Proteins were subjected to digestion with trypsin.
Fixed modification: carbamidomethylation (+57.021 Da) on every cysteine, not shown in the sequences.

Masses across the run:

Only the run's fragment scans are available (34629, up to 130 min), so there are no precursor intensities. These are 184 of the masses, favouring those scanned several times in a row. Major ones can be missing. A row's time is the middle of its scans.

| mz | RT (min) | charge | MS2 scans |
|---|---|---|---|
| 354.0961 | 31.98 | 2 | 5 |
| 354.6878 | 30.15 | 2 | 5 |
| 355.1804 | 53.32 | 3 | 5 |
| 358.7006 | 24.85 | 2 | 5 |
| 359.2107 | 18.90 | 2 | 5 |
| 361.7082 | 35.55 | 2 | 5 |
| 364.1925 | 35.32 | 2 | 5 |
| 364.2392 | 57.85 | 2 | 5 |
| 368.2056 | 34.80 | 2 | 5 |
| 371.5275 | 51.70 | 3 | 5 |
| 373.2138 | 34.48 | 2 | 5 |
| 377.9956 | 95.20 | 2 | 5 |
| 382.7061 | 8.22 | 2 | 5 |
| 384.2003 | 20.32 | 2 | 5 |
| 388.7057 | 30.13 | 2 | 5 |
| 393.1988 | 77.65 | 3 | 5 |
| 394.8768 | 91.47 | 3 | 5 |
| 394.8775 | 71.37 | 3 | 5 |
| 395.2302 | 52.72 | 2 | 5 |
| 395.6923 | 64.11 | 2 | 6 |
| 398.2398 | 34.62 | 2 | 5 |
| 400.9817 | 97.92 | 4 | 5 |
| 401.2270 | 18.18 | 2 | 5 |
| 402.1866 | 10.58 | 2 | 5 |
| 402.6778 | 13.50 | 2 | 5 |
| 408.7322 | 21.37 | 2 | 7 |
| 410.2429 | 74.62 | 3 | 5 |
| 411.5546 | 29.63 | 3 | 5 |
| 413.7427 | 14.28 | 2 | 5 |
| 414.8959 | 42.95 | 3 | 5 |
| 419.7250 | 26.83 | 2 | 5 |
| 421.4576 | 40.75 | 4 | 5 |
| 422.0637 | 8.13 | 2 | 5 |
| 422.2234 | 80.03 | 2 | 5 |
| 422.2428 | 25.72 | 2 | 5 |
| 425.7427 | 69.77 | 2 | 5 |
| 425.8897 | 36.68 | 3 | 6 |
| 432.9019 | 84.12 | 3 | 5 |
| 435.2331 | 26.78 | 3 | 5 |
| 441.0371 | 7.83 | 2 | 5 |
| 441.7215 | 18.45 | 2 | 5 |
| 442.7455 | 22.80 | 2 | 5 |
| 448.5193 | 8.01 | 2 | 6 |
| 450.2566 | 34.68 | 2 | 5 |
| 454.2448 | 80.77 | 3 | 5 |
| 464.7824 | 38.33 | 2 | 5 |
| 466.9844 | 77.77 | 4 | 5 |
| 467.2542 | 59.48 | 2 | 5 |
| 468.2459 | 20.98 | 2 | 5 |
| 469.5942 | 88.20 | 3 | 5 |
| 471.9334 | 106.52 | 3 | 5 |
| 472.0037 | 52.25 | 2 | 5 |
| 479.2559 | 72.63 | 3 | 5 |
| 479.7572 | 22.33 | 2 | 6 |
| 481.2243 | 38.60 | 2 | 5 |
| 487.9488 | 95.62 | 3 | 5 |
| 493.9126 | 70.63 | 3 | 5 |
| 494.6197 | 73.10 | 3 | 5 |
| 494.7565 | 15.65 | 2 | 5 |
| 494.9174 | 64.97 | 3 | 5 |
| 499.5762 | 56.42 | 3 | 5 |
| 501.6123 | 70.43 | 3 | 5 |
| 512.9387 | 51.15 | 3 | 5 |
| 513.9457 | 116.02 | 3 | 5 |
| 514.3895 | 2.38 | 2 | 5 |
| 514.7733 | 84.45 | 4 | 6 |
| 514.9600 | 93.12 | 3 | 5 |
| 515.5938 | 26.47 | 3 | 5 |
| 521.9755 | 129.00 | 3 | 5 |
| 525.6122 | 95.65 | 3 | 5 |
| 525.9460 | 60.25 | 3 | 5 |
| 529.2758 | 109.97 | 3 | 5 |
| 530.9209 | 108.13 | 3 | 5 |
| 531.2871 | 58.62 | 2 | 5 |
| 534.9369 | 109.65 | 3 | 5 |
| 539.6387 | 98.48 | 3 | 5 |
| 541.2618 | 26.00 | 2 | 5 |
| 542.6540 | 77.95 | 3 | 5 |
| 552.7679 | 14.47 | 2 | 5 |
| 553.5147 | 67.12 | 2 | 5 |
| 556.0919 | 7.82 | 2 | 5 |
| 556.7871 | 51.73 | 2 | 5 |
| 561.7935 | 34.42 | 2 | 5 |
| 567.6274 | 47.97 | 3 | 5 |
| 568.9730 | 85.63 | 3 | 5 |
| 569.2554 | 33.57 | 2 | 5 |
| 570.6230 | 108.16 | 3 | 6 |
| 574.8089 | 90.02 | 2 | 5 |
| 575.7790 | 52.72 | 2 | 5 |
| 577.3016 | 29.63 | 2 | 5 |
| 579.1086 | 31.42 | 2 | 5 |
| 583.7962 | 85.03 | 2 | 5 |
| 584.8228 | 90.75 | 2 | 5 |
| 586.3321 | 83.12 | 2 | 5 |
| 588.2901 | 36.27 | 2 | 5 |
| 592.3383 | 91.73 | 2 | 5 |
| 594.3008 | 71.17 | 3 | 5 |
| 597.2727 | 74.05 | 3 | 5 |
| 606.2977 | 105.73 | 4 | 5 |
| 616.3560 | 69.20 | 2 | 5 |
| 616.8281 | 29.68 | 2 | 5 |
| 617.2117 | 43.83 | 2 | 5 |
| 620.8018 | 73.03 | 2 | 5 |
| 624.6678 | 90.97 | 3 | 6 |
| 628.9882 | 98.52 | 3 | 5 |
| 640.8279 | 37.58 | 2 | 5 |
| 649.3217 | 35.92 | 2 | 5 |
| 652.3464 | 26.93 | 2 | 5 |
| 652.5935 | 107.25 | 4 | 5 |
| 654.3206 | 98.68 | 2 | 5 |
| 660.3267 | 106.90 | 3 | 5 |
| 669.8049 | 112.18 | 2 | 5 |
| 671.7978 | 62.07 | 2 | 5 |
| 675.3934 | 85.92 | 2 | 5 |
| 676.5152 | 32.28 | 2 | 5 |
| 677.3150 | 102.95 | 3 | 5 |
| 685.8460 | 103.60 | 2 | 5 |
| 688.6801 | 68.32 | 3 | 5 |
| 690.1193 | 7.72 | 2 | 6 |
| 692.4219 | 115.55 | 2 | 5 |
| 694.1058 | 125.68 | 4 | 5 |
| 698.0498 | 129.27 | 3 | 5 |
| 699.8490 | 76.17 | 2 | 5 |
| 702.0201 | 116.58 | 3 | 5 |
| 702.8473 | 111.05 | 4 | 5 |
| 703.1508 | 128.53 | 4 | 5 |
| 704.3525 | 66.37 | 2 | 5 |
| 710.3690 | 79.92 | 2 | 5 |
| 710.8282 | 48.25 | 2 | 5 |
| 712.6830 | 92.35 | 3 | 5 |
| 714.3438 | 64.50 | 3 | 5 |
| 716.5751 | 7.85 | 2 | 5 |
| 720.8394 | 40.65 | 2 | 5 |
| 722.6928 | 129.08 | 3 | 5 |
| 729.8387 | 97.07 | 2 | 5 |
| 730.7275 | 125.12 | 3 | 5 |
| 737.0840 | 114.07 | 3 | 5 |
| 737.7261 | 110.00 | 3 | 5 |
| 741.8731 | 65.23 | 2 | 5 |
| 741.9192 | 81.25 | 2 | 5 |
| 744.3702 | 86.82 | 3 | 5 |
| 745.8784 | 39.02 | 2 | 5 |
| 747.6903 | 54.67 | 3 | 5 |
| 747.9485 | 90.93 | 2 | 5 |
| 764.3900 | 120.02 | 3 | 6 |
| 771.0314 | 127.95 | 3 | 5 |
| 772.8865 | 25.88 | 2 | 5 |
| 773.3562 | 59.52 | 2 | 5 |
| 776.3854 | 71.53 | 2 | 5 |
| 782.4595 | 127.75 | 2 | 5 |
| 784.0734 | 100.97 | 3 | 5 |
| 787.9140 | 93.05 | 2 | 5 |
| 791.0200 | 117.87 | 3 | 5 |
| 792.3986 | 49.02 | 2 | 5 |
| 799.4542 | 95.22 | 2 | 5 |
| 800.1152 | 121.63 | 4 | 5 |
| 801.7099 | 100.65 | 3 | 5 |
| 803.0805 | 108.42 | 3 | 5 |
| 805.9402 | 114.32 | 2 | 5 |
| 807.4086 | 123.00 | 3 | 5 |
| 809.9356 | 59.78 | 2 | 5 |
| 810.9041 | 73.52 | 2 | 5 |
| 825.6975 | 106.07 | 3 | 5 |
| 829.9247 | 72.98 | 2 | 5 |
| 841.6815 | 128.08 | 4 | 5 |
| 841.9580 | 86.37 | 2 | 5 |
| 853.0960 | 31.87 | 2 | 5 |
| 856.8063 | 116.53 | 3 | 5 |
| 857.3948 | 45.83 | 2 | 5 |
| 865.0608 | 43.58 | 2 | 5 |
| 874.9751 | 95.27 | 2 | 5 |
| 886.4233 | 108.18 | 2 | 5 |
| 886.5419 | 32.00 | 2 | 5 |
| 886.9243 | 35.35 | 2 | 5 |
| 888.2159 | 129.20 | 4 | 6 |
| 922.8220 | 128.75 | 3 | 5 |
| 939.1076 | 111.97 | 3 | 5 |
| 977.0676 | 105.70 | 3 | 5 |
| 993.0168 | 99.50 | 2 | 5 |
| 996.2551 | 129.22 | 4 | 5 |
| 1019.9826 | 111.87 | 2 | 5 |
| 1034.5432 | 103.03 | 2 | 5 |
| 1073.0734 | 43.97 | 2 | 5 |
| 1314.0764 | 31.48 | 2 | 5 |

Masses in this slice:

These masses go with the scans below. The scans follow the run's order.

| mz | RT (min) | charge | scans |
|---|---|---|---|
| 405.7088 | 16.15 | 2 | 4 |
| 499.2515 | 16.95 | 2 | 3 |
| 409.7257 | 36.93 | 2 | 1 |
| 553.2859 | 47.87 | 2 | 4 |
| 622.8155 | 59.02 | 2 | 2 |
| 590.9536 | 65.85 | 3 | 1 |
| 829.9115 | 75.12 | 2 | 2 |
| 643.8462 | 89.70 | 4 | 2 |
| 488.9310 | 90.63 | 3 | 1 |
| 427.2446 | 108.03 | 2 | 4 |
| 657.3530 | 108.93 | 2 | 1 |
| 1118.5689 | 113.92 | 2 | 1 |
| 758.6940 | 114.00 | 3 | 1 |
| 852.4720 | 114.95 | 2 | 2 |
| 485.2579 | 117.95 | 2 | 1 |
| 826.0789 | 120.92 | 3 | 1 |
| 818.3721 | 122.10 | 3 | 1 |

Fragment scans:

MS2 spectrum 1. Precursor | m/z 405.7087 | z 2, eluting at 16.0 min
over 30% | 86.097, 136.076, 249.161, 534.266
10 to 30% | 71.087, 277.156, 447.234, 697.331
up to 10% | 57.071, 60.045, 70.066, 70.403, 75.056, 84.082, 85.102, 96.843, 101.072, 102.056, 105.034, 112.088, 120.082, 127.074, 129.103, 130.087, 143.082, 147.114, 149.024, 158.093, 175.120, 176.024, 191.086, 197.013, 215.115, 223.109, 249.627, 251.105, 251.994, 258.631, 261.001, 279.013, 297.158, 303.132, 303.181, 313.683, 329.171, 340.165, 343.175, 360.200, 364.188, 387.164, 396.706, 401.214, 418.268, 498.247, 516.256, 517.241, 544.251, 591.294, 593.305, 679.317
Candidates, best first: {"LYSSGAGR": 0.99}
Peaks accounted for:
* 60.045 = imm. S
* 86.097 = imm. L/I
* 112.088 = imm. R-NH3
* 136.076 = imm. Y
* 158.093 = y1-NH3
* 175.120 = y1
* 215.115 = y2-NH3
* 223.109 = YS-CO internal
* 249.161 = a2
* 251.105 = YS internal
* 258.631 = y6-H2O(2+)
* 277.156 = b2
* 303.132 = SSGA internal
* 303.181 = y3
* 340.165 = y7-H2O(2+)
* 343.175 = y4-NH3
* 360.200 = y4
* 364.188 = b3
* 396.706 = precursor-H2O(2+)
* 447.234 = y5
* 516.256 = y6-H2O
* 517.241 = y6-NH3
* 534.266 = y6
* 679.317 = y7-H2O
* 697.331 = y7

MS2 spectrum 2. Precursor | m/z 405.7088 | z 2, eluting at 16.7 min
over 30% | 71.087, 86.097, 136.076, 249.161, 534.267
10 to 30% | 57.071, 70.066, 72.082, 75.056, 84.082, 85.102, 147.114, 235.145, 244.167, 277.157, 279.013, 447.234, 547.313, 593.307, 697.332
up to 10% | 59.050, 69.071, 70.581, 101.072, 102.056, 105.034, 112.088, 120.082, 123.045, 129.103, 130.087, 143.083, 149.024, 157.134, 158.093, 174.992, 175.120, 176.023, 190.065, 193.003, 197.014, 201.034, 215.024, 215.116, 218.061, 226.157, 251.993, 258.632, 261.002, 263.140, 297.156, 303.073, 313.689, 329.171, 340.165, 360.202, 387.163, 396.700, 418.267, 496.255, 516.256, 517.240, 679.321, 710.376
Same precursor as scan 1. The peaks in common include scan 1's b2, y1, y4, y5, y6 and y7.
Candidates, best first: {"LYSSGAGR": 0.99}
Peaks accounted for:
* 86.097 = imm. L/I
* 112.088 = imm. R-NH3
* 136.076 = imm. Y
* 158.093 = y1-NH3
* 175.120 = y1
* 215.116 = y2-NH3
* 249.161 = a2
* 258.632 = y6-H2O(2+)
* 277.157 = b2
* 340.165 = y7-H2O(2+)
* 360.202 = y4
* 447.234 = y5
* 516.256 = y6-H2O
* 517.240 = y6-NH3
* 534.267 = y6
* 679.321 = y7-H2O
* 697.332 = y7

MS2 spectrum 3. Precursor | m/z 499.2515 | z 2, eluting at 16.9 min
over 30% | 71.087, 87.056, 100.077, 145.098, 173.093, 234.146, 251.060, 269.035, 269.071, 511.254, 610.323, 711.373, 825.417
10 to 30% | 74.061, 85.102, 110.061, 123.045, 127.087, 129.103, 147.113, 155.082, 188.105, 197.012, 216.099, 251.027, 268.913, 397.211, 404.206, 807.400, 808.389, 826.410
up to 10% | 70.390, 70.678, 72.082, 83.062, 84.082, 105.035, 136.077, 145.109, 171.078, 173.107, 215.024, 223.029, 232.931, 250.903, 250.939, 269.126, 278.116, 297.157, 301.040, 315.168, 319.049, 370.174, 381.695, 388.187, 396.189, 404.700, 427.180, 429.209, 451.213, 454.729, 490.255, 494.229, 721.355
Candidates, best first: {"ATNTVNYSK": 0.99}
Peaks accounted for:
* 72.082 = imm. V
* 74.061 = imm. T
* 84.082 = imm. K-NH3
* 87.056 = imm. N
* 129.103 = y1-H2O
* 136.077 = imm. Y
* 145.098 = a2
* 147.113 = y1
* 155.082 = b2-H2O
* 173.093 = b2
* 188.105 = TN-CO internal
* 216.099 = TN internal
* 234.146 = y2
* 269.126 = b3-H2O
* 278.116 = NY internal
* 297.157 = NTV-H2O internal
* 315.168 = NTV internal
* 370.174 = b4-H2O
* 388.187 = b4
* 397.211 = y3
* 404.206 = y7-H2O(2+)
* 404.700 = y7-NH3(2+)
* 429.209 = NTVN internal
* 454.729 = y8-H2O(2+)
* 494.229 = y4-NH3
* 511.254 = y4
* 610.323 = y5
* 711.373 = y6
* 807.400 = y7-H2O
* 808.389 = y7-NH3
* 825.417 = y7

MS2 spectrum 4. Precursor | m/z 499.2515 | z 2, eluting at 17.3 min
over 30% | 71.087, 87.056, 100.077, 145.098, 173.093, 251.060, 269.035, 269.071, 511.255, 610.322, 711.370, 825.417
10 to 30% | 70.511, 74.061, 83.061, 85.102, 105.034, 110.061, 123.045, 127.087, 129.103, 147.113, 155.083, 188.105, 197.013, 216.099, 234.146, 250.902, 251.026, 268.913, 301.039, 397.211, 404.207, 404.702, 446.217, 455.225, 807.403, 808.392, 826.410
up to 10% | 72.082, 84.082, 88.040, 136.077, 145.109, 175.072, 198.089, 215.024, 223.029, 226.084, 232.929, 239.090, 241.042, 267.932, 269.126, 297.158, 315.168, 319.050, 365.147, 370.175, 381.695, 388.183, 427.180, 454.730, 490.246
Same precursor as scan 3 and at about the same time. Recurring here: scan 3's b4, y1, y2, y3, y4, y5, y6 and y7.
Candidates, best first: {"ATNTVNYSK": 0.99}
Peaks accounted for:
* 72.082 = imm. V
* 74.061 = imm. T
* 84.082 = imm. K-NH3
* 87.056 = imm. N
* 129.103 = y1-H2O
* 136.077 = imm. Y
* 145.098 = a2
* 147.113 = y1
* 155.083 = b2-H2O
* 173.093 = b2
* 188.105 = TN-CO internal
* 198.089 = TN-H2O internal
* 216.099 = TN internal
* 234.146 = y2
* 269.126 = b3-H2O
* 297.158 = NTV-H2O internal
* 315.168 = NTV internal
* 365.147 = NYS internal
* 370.175 = b4-H2O
* 388.183 = b4
* 397.211 = y3
* 404.207 = y7-H2O(2+)
* 404.702 = y7-NH3(2+)
* 454.730 = y8-H2O(2+)
* 455.225 = y8-NH3(2+)
* 490.246 = precursor-H2O(2+)
* 511.255 = y4
* 610.322 = y5
* 711.370 = y6
* 807.403 = y7-H2O
* 808.392 = y7-NH3
* 825.417 = y7

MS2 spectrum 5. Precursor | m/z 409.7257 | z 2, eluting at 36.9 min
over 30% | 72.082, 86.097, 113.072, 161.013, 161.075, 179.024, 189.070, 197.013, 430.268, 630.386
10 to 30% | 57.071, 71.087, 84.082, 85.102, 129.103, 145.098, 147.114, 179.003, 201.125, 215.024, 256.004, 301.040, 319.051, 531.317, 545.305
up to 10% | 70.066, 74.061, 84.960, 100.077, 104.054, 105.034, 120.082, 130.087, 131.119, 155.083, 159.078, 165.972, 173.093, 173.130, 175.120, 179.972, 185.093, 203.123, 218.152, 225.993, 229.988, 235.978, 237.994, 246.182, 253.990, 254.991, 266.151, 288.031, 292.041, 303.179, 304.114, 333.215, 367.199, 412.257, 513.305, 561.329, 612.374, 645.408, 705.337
Candidates, best first: {"GMVTPSVK": 0.99}
Peaks accounted for:
* 70.066 = imm. P
* 72.082 = imm. V
* 74.061 = imm. T
* 84.082 = imm. K-NH3
* 104.054 = imm. M
* 129.103 = y1-H2O
* 130.087 = y1-NH3
* 147.114 = y1
* 161.075 = a2
* 189.070 = b2
* 246.182 = y2
* 333.215 = y3
* 412.257 = y4-H2O
* 430.268 = y4
* 513.305 = y5-H2O
* 531.317 = y5
* 612.374 = y6-H2O
* 630.386 = y6

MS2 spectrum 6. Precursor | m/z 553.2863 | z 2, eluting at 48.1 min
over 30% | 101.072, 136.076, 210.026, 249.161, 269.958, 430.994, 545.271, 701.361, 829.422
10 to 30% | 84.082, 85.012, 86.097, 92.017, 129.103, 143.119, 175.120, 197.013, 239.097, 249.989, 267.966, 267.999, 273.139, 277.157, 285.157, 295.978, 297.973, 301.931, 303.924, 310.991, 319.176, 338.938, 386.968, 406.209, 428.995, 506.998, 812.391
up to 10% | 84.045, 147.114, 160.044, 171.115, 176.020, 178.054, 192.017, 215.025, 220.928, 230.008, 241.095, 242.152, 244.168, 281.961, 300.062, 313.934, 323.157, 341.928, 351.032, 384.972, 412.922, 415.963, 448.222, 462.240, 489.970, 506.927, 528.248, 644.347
Candidates, best first: {"YLQGVPEGSR": 0.99}
Peaks accounted for:
* 84.045 = imm. E-H2O
* 86.097 = imm. L/I
* 101.072 = imm. Q
* 136.076 = imm. Y
* 175.120 = y1
* 242.152 = LQ internal
* 249.161 = a2
* 273.139 = y5(2+)
* 277.157 = b2
* 285.157 = QGV internal
* 319.176 = y3
* 406.209 = y8-H2O(2+)
* 448.222 = y4
* 462.240 = b4
* 528.248 = y5-NH3
* 545.271 = y5
* 644.347 = y6
* 701.361 = y7
* 812.391 = y8-NH3
* 829.422 = y8

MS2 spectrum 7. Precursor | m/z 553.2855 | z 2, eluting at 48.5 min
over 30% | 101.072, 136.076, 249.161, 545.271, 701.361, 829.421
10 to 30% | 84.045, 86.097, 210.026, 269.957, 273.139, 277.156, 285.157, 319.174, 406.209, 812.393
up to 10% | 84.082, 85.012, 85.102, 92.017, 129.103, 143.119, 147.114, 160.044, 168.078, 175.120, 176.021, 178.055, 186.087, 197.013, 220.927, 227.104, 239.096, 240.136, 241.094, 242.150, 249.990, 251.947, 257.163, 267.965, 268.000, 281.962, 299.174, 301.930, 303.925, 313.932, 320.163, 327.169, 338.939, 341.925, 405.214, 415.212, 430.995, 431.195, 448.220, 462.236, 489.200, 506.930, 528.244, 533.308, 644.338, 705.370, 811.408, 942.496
The same precursor as scan 6 and at about the same time. The peaks in common include that scan's y1, y3, y4, y5, y5(2+), y6, y7 and y8.
Candidates, best first: {"YLQGVPEGSR": 0.99}
Peaks accounted for:
* 84.045 = imm. E-H2O
* 86.097 = imm. L/I
* 101.072 = imm. Q
* 136.076 = imm. Y
* 175.120 = y1
* 186.087 = QG internal
* 227.104 = PE internal
* 242.150 = LQ internal
* 249.161 = a2
* 273.139 = y5(2+)
* 277.156 = b2
* 285.157 = QGV internal
* 299.174 = LQG internal
* 319.174 = y3
* 405.214 = b3
* 406.209 = y8-H2O(2+)
* 415.212 = y8(2+)
* 431.195 = y4-NH3
* 448.220 = y4
* 462.236 = b4
* 528.244 = y5-NH3
* 545.271 = y5
* 644.338 = y6
* 701.361 = y7
* 811.408 = y8-H2O
* 812.393 = y8-NH3
* 829.421 = y8
* 942.496 = y9

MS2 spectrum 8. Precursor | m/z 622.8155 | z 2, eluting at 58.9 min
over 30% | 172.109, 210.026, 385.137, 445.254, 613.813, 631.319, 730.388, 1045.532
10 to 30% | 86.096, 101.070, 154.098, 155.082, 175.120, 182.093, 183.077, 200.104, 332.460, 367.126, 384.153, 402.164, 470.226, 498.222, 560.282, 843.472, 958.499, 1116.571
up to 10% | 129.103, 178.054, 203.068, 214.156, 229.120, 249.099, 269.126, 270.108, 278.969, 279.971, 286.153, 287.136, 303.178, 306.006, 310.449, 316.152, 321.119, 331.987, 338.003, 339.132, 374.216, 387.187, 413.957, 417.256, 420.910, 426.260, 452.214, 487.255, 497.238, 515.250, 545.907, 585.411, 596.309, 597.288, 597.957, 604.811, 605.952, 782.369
Candidates, best first: {"QASDIVADAAQR": 0.99}
Peaks accounted for:
* 86.096 = imm. L/I
* 101.070 = a1
* 172.109 = a2
* 175.120 = y1
* 182.093 = b2-H2O
* 183.077 = b2-NH3
* 200.104 = b2
* 203.068 = SD internal
* 229.120 = DI internal
* 269.126 = b3-H2O
* 270.108 = b3-NH3
* 286.153 = y2-NH3
* 287.136 = b3
* 303.178 = y2
* 316.152 = SDI internal
* 374.216 = y3
* 384.153 = b4-H2O
* 385.137 = b4-NH3
* 387.187 = ASDI internal
* 402.164 = b4
* 445.254 = y4
* 487.255 = a5
* 497.238 = b5-H2O
* 498.222 = b5-NH3
* 515.250 = b5
* 560.282 = y5
* 596.309 = b6-H2O
* 597.288 = b6-NH3
* 613.813 = precursor-H2O(2+)
* 631.319 = y6
* 730.388 = y7
* 782.369 = b8-H2O
* 843.472 = y8
* 958.499 = y9
* 1045.532 = y10
* 1116.571 = y11

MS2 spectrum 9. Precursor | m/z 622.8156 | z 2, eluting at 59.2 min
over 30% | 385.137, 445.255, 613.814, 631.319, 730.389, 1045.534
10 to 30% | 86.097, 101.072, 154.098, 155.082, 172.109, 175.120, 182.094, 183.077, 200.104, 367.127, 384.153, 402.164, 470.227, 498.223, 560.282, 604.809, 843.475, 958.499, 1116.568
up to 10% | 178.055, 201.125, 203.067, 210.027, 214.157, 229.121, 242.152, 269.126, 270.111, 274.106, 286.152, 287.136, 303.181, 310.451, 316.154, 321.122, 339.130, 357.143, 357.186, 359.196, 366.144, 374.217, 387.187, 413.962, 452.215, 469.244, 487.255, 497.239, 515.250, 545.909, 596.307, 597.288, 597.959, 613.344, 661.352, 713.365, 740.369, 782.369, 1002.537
Same precursor as scan 8 and at about the same time. The peaks in common include that scan's y4, y5, y6, y7, y8, y9, y10 and y11.
Candidates, best first: {"QASDIVADAAQR": 0.99}
Peaks accounted for:
* 86.097 = imm. L/I
* 101.072 = a1
* 172.109 = a2
* 175.120 = y1
* 182.094 = b2-H2O
* 183.077 = b2-NH3
* 200.104 = b2
* 201.125 = DI-CO internal
* 203.067 = SD internal
* 229.121 = DI internal
* 269.126 = b3-H2O
* 270.111 = b3-NH3
* 274.106 = ASD internal
* 286.152 = y2-NH3
* 287.136 = b3
* 303.181 = y2
* 316.154 = SDI internal
* 357.186 = y3-NH3
* 374.217 = y3
* 384.153 = b4-H2O
* 385.137 = b4-NH3
* 387.187 = ASDI internal
* 402.164 = b4
* 445.255 = y4
* 487.255 = a5
* 497.239 = b5-H2O
* 498.223 = b5-NH3
* 515.250 = b5
* 560.282 = y5
* 596.307 = b6-H2O
* 597.288 = b6-NH3
* 613.814 = precursor-H2O(2+)
* 631.319 = y6
* 713.365 = y7-NH3
* 730.389 = y7
* 782.369 = b8-H2O
* 843.475 = y8
* 958.499 = y9
* 1045.534 = y10
* 1116.568 = y11

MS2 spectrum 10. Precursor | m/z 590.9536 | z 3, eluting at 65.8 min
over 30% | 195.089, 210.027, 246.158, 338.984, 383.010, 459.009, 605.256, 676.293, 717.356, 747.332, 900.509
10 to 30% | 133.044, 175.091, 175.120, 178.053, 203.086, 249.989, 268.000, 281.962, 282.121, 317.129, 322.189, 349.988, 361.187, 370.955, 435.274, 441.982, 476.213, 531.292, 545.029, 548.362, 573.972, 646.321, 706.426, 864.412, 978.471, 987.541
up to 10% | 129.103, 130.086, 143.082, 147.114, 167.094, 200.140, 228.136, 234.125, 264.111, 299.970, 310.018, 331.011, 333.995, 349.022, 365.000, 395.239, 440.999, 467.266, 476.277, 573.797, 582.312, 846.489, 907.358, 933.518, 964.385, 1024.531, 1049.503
Candidates, best first: {"IAHIIGTTGCAAEDDAR": 0.99}
Peaks accounted for:
* 133.044 = imm. C(cam)
* 175.120 = y1
* 246.158 = y2
* 322.189 = b3
* 361.187 = y3
* 395.239 = b8-H2O(2+)
* 435.274 = b4
* 476.213 = y4
* 548.362 = b5
* 605.256 = y5
* 676.293 = y6
* 706.426 = b7
* 747.332 = y7
* 846.489 = b9-H2O
* 907.358 = y8
* 964.385 = y9
* 1024.531 = b10

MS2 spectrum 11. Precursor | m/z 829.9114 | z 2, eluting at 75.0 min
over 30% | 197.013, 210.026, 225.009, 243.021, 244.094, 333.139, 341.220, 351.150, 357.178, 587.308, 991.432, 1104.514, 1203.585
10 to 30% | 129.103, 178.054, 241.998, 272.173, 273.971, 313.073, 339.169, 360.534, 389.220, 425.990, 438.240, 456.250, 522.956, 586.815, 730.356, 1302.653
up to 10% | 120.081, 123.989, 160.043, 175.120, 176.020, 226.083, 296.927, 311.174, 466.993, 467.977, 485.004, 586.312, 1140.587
Candidates, best first: {"ENLVVICTGSQGEPR": 0.99}
Peaks accounted for:
* 175.120 = y1
* 226.083 = b2-H2O
* 244.094 = b2
* 272.173 = y2
* 339.169 = b3-H2O
* 357.178 = b3
* 438.240 = b4-H2O
* 456.250 = b4
* 730.356 = y7
* 991.432 = y9
* 1104.514 = y10
* 1203.585 = y11
* 1302.653 = y12

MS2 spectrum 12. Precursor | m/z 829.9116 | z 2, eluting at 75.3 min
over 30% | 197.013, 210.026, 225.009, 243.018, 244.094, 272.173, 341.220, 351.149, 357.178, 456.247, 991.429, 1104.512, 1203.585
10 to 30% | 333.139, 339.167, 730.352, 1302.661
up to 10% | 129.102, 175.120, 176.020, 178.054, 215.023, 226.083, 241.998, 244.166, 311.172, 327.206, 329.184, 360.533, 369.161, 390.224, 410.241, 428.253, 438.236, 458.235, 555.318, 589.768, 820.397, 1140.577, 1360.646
The same precursor as scan 11 and at about the same time. Recurring here: scan 11's b4, y1, y2, y7, y9, y10, y11 and y12.
Candidates, best first: {"ENLVVICTGSQGEPR": 0.99}
Peaks accounted for:
* 175.120 = y1
* 226.083 = b2-H2O
* 244.094 = b2
* 272.173 = y2
* 327.206 = NLV internal
* 329.184 = a3
* 339.167 = b3-H2O
* 357.178 = b3
* 428.253 = a4
* 438.236 = b4-H2O
* 456.247 = b4
* 458.235 = y4
* 555.318 = b5
* 730.352 = y7
* 991.429 = y9
* 1104.512 = y10
* 1203.585 = y11
* 1302.661 = y12

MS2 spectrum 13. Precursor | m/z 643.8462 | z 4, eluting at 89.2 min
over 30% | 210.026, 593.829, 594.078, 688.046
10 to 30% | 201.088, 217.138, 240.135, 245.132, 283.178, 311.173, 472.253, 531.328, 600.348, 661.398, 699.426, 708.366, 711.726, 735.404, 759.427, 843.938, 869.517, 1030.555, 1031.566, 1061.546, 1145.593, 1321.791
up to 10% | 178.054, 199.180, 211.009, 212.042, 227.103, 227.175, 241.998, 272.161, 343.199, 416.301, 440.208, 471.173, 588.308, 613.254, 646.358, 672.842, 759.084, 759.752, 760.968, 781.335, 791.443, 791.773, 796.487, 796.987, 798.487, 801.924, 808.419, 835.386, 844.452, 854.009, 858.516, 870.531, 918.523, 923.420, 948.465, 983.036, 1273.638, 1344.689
Candidates, best first: no confident match

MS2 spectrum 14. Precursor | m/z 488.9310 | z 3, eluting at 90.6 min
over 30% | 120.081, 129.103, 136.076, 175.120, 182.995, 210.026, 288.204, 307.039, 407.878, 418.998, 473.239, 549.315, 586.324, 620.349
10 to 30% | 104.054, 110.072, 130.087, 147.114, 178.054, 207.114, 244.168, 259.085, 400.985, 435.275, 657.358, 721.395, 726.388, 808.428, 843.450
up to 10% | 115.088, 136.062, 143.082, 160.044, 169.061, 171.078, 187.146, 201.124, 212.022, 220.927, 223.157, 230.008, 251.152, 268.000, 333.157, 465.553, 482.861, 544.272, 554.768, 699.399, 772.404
Candidates, best first: {"SKADALASTANFLR": 0.99}
Peaks accounted for:
* 120.081 = imm. F
* 175.120 = y1
* 288.204 = y2
* 333.157 = ANF internal
* 435.275 = y3
* 473.239 = b5
* 549.315 = y4
* 586.324 = b6
* 620.349 = y5
* 657.358 = b7
* 721.395 = y6
* 726.388 = b8-H2O
* 808.428 = y7

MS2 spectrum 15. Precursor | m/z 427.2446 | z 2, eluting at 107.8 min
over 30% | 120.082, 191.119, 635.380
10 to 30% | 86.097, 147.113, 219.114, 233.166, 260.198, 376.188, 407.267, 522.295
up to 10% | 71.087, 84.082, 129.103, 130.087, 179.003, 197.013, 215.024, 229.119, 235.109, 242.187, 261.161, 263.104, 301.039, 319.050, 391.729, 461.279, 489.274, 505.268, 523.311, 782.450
Candidates, best first: {"AFIDFLK": 0.99}
Peaks accounted for:
* 84.082 = imm. K-NH3
* 86.097 = imm. L/I
* 120.082 = imm. F
* 129.103 = y1-H2O
* 130.087 = y1-NH3
* 147.113 = y1
* 191.119 = a2
* 219.114 = b2
* 229.119 = ID internal
* 233.166 = FI-CO internal
* 235.109 = DF-CO internal
* 242.187 = y2-H2O
* 260.198 = y2
* 261.161 = FI internal
* 263.104 = DF internal
* 376.188 = FID internal
* 391.729 = y6(2+)
* 407.267 = y3
* 489.274 = IDFL internal
* 505.268 = y4-NH3
* 522.295 = y4
* 635.380 = y5
* 782.450 = y6

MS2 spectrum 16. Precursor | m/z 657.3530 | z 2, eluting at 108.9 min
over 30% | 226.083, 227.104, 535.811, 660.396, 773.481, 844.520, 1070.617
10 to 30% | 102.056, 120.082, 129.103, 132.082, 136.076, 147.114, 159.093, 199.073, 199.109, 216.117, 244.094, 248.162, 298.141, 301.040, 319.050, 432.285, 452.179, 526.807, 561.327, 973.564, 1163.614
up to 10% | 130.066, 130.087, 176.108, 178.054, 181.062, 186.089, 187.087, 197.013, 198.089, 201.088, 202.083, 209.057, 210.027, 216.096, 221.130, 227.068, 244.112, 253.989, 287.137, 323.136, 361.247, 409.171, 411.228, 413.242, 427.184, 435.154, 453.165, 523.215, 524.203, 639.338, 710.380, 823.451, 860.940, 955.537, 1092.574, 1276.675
Candidates, best first: {"ENPEALVEALTK": 0.99}
Peaks accounted for:
* 102.056 = a1
* 129.103 = y1-H2O
* 130.087 = y1-NH3
* 147.114 = y1
* 199.109 = PE-CO internal
* 201.088 = EA internal
* 226.083 = b2-H2O
* 227.068 = b2-NH3
* 227.104 = PE internal
* 244.094 = b2
* 248.162 = y2
* 298.141 = PEA internal
* 323.136 = b3-H2O
* 361.247 = y3
* 411.228 = PEAL internal
* 413.242 = EALV internal
* 432.285 = y4
* 452.179 = b4-H2O
* 453.165 = b4-NH3
* 523.215 = b5-H2O
* 524.203 = b5-NH3
* 526.807 = y10-H2O(2+)
* 535.811 = y10(2+)
* 561.327 = y5
* 639.338 = PEALVE internal
* 660.396 = y6
* 773.481 = y7
* 844.520 = y8
* 973.564 = y9
* 1070.617 = y10

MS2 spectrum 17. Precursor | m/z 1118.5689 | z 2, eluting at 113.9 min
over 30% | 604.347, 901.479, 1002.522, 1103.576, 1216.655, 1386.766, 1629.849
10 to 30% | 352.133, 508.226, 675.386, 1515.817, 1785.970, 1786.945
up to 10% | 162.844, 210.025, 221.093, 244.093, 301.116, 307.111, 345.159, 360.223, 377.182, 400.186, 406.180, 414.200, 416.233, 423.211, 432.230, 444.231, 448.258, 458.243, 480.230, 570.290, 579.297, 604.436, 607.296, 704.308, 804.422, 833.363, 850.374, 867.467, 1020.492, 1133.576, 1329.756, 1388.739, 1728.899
Candidates, best first: {"YGMVGVNEGLITTPEAPFGGVK": 0.99}
Peaks accounted for:
* 221.093 = b2
* 244.093 = NE internal
* 301.116 = NEG internal
* 345.159 = GMVG internal
* 352.133 = b3
* 360.223 = y4
* 400.186 = GVNE internal
* 414.200 = NEGL internal
* 458.243 = PFGGV internal
* 480.230 = a5
* 508.226 = b5
* 579.297 = a6
* 604.347 = y6
* 607.296 = b6
* 675.386 = y7
* 704.308 = b7-NH3
* 804.422 = y8
* 833.363 = b8-NH3
* 850.374 = b8
* 901.479 = y9
* 1002.522 = y10
* 1020.492 = b10
* 1103.576 = y11
* 1133.576 = b11
* 1216.655 = y12
* 1329.756 = y13
* 1386.766 = y14
* 1515.817 = y15
* 1629.849 = y16
* 1728.899 = y17
* 1785.970 = y18

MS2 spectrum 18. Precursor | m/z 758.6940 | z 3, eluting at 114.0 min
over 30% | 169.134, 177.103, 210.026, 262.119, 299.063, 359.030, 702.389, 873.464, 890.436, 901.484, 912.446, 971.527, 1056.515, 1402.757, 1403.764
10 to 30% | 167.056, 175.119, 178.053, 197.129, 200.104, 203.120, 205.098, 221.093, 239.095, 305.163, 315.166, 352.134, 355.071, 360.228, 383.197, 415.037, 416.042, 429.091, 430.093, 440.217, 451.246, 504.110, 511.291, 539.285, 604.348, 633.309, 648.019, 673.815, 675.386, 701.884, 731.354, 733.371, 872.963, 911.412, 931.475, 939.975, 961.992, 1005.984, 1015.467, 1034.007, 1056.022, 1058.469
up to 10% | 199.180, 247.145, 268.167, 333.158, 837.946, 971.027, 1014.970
Candidates, best first: {"YGMVGVNEGLITTPEAPFGGVK and a calcium ion in place of two protons (+37.947 Da), position not fixed by the fragments": 0.40, "other": 0.60}
Peaks accounted for:
* 221.093 = b2
* 352.134 = b3
* 360.228 = y4
* 451.246 = y9(2+)
* 604.348 = y6
* 675.386 = y7
* 901.484 = y9
* 912.446 = y18(2+)
* 961.992 = y19(2+)
* 1056.022 = y21(2+)
* 1056.515 = y21(2+)+i

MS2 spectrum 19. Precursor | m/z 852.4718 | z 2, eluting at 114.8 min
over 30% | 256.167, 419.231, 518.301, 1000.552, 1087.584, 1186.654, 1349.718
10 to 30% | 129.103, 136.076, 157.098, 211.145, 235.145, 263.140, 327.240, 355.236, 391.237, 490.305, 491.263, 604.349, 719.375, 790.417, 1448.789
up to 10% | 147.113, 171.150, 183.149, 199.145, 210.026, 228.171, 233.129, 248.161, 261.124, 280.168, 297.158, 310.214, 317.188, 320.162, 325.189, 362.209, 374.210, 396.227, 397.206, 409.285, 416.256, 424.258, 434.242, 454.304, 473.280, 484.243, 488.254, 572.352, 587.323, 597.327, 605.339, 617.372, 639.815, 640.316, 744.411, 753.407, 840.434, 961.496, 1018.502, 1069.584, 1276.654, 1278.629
Candidates, best first: {"VGVVYVSPIADIGWTK": 0.99}
Peaks accounted for:
* 129.103 = a2
* 136.076 = imm. Y
* 147.113 = y1
* 157.098 = b2
* 171.150 = VV-CO internal
* 183.149 = PI-CO internal
* 199.145 = VV internal
* 211.145 = PI internal
* 228.171 = a3
* 235.145 = VY-CO internal
* 248.161 = y2
* 256.167 = b3
* 263.140 = VY internal
* 327.240 = a4
* 355.236 = b4
* 362.209 = VVY internal
* 419.231 = GVVY internal
* 434.242 = y3
* 490.305 = a5
* 491.263 = y4
* 518.301 = b5
* 587.323 = y5-NH3
* 604.349 = y5
* 617.372 = b6
* 719.375 = y6
* 790.417 = y7
* 1000.552 = y9
* 1087.584 = y10
* 1186.654 = y11
* 1349.718 = y12
* 1448.789 = y13

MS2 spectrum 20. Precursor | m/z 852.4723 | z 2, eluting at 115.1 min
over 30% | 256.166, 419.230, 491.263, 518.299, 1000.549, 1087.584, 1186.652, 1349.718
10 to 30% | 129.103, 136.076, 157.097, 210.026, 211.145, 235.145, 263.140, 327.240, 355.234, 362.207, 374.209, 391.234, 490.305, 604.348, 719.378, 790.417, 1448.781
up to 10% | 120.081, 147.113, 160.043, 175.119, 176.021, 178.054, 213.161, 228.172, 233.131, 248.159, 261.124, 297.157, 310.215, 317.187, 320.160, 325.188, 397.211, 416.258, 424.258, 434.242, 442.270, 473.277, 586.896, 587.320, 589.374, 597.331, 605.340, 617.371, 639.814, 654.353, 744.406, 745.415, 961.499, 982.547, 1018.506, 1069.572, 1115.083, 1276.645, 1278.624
The same precursor as scan 19 and at about the same time. The peaks in common include that scan's y5, y6, y7, y9, y10, y11, y12 and y13.
Candidates, best first: {"VGVVYVSPIADIGWTK": 0.99}
Peaks accounted for:
* 129.103 = a2
* 136.076 = imm. Y
* 147.113 = y1
* 157.097 = b2
* 211.145 = PI internal
* 228.172 = a3
* 235.145 = VY-CO internal
* 248.159 = y2
* 256.166 = b3
* 263.140 = VY internal
* 327.240 = a4
* 355.234 = b4
* 362.207 = VVY internal
* 397.211 = PIAD internal
* 419.230 = GVVY internal
* 434.242 = y3
* 490.305 = a5
* 491.263 = y4
* 518.299 = b5
* 587.320 = y5-NH3
* 589.374 = a6
* 604.348 = y5
* 617.371 = b6
* 719.378 = y6
* 790.417 = y7
* 982.547 = y9-H2O
* 1000.549 = y9
* 1069.572 = y10-H2O
* 1087.584 = y10
* 1186.652 = y11
* 1349.718 = y12
* 1448.781 = y13

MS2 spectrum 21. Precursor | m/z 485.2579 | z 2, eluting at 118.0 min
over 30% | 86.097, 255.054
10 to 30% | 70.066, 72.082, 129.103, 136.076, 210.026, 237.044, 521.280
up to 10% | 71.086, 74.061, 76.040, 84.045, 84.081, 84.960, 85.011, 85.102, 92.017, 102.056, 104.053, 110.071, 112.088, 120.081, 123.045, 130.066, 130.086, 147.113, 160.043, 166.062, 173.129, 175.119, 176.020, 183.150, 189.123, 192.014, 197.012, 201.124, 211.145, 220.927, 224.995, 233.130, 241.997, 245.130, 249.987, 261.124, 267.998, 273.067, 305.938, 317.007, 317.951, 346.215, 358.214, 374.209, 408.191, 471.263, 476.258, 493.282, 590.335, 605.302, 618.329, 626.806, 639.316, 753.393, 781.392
Candidates, best first: {"FPLYPYLG": 0.98}
Peaks accounted for:
* 70.066 = imm. P
* 76.040 = y1
* 86.097 = imm. L/I
* 120.081 = imm. F
* 136.076 = imm. Y
* 183.150 = PL-CO internal
* 189.123 = y2
* 211.145 = PL internal
* 233.130 = YP-CO internal
* 245.130 = b2
* 261.124 = YP internal
* 358.214 = b3
* 374.209 = PLY internal
* 471.263 = PLYP internal
* 476.258 = precursor-H2O(2+)
* 493.282 = a4
* 521.280 = b4
* 590.335 = a5
* 618.329 = b5
* 781.392 = b6

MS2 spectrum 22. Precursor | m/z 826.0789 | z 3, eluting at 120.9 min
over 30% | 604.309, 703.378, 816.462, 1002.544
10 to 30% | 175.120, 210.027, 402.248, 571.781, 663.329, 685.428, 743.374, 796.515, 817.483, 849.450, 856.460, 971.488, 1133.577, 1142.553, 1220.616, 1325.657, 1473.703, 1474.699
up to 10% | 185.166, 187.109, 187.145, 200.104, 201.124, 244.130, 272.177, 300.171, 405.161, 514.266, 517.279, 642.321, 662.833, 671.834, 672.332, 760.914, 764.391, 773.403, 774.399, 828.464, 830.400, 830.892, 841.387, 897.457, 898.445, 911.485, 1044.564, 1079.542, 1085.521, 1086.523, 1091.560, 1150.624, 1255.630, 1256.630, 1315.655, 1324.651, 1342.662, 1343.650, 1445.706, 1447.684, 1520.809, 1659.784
Candidates, best first: {"IREDQTIDNGLSMWIVSDNLR picked at isotope +1": 0.98}
Peaks accounted for:
* 175.120 = y1
* 187.109 = VS internal
* 201.124 = LS internal
* 272.177 = WI-CO internal
* 300.171 = WI internal
* 402.248 = y3
* 405.161 = SMW internal
* 514.266 = b4
* 517.279 = y4
* 571.781 = b10(2+)
* 604.309 = y5
* 642.321 = b5
* 662.833 = b12-H2O(2+)
* 663.329 = b12-NH3(2+)
* 671.834 = b12(2+)
* 672.332 = b12(2+)+i
* 703.378 = y6
* 743.374 = b6
* 816.462 = y7
* 828.464 = a7
* 830.400 = b14(2+)
* 856.460 = b7
* 971.488 = b8
* 1002.544 = y8
* 1085.521 = b9
* 1086.523 = b9+i
* 1133.577 = y9
* 1142.553 = b10
* 1220.616 = y10
* 1255.630 = b11
* 1256.630 = b11+i
* 1324.651 = b12-H2O
* 1325.657 = b12-NH3
* 1342.662 = b12
* 1445.706 = a13
* 1473.703 = b13
* 1474.699 = b13+i
* 1659.784 = b14

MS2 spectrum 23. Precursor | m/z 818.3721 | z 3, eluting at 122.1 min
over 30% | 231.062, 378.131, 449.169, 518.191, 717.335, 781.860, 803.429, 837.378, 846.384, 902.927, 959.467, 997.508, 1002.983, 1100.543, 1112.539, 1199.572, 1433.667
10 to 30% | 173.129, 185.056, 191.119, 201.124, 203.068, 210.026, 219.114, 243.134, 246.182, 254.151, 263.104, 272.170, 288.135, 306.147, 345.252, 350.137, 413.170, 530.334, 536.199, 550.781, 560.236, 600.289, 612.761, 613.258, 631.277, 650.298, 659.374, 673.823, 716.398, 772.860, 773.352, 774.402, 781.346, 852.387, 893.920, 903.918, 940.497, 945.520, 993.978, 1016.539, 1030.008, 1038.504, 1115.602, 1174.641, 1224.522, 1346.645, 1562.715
Candidates, best first: {"DDFASLLEESFSDGHSGEGQVVK": 0.99}
Peaks accounted for:
* 173.129 = y3(2+)
* 191.119 = FA-CO internal
* 201.124 = SL internal
* 203.068 = a2
* 219.114 = FA internal
* 231.062 = b2
* 243.134 = LE internal
* 246.182 = y2
* 263.104 = DF internal
* 288.135 = FAS-H2O internal
* 306.147 = FAS internal
* 345.252 = y3
* 350.137 = a3
* 378.131 = b3
* 449.169 = b4
* 518.191 = b5-H2O
* 530.334 = y5
* 536.199 = b5
* 600.289 = y12(2+)
* 631.277 = b6-H2O
* 659.374 = y6
* 673.823 = y13(2+)
* 716.398 = y7
* 717.335 = y14(2+)
* 772.860 = y15-H2O(2+)
* 773.352 = y15-NH3(2+)
* 781.860 = y15(2+)
* 803.429 = y8
* 837.378 = y16-H2O(2+)
* 846.384 = y16(2+)
* 893.920 = y17-H2O(2+)
* 902.927 = y17(2+)
* 940.497 = y9
* 959.467 = y18(2+)
* 993.978 = y19-H2O(2+)
* 997.508 = y10
* 1002.983 = y19(2+)
* 1038.504 = y20(2+)
* 1112.539 = y11
* 1199.572 = y12
* 1346.645 = y13
* 1433.667 = y14
* 1562.715 = y15

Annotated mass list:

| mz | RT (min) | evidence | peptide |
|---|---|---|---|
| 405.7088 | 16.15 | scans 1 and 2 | LYSSGAGR |
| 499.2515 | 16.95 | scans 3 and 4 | ATNTVNYSK |
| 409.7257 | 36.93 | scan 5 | GMVTPSVK |
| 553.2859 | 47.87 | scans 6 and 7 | YLQGVPEGSR |
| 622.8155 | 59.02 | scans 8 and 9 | QASDIVADAAQR |
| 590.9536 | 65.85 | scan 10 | IAHIIGTTGCAAEDDAR |
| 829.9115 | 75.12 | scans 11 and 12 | ENLVVICTGSQGEPR |
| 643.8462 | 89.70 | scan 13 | no label |
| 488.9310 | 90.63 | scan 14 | SKADALASTANFLR |
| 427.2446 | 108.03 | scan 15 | AFIDFLK |
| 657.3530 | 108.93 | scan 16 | ENPEALVEALTK |
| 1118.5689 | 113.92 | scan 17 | YGMVGVNEGLITTPEAPFGGVK |
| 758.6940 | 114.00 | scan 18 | YGMVGVNEGLITTPEAPFGGVK and a calcium ion in place of two protons (+37.947 Da), position not fixed by the fragments (only a guess) |
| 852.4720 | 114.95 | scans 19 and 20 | VGVVYVSPIADIGWTK |
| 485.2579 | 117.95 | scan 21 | FPLYPYLG |
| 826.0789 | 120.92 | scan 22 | IREDQTIDNGLSMWIVSDNLR picked at isotope +1 |
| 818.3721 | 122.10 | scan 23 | DDFASLLEESFSDGHSGEGQVVK |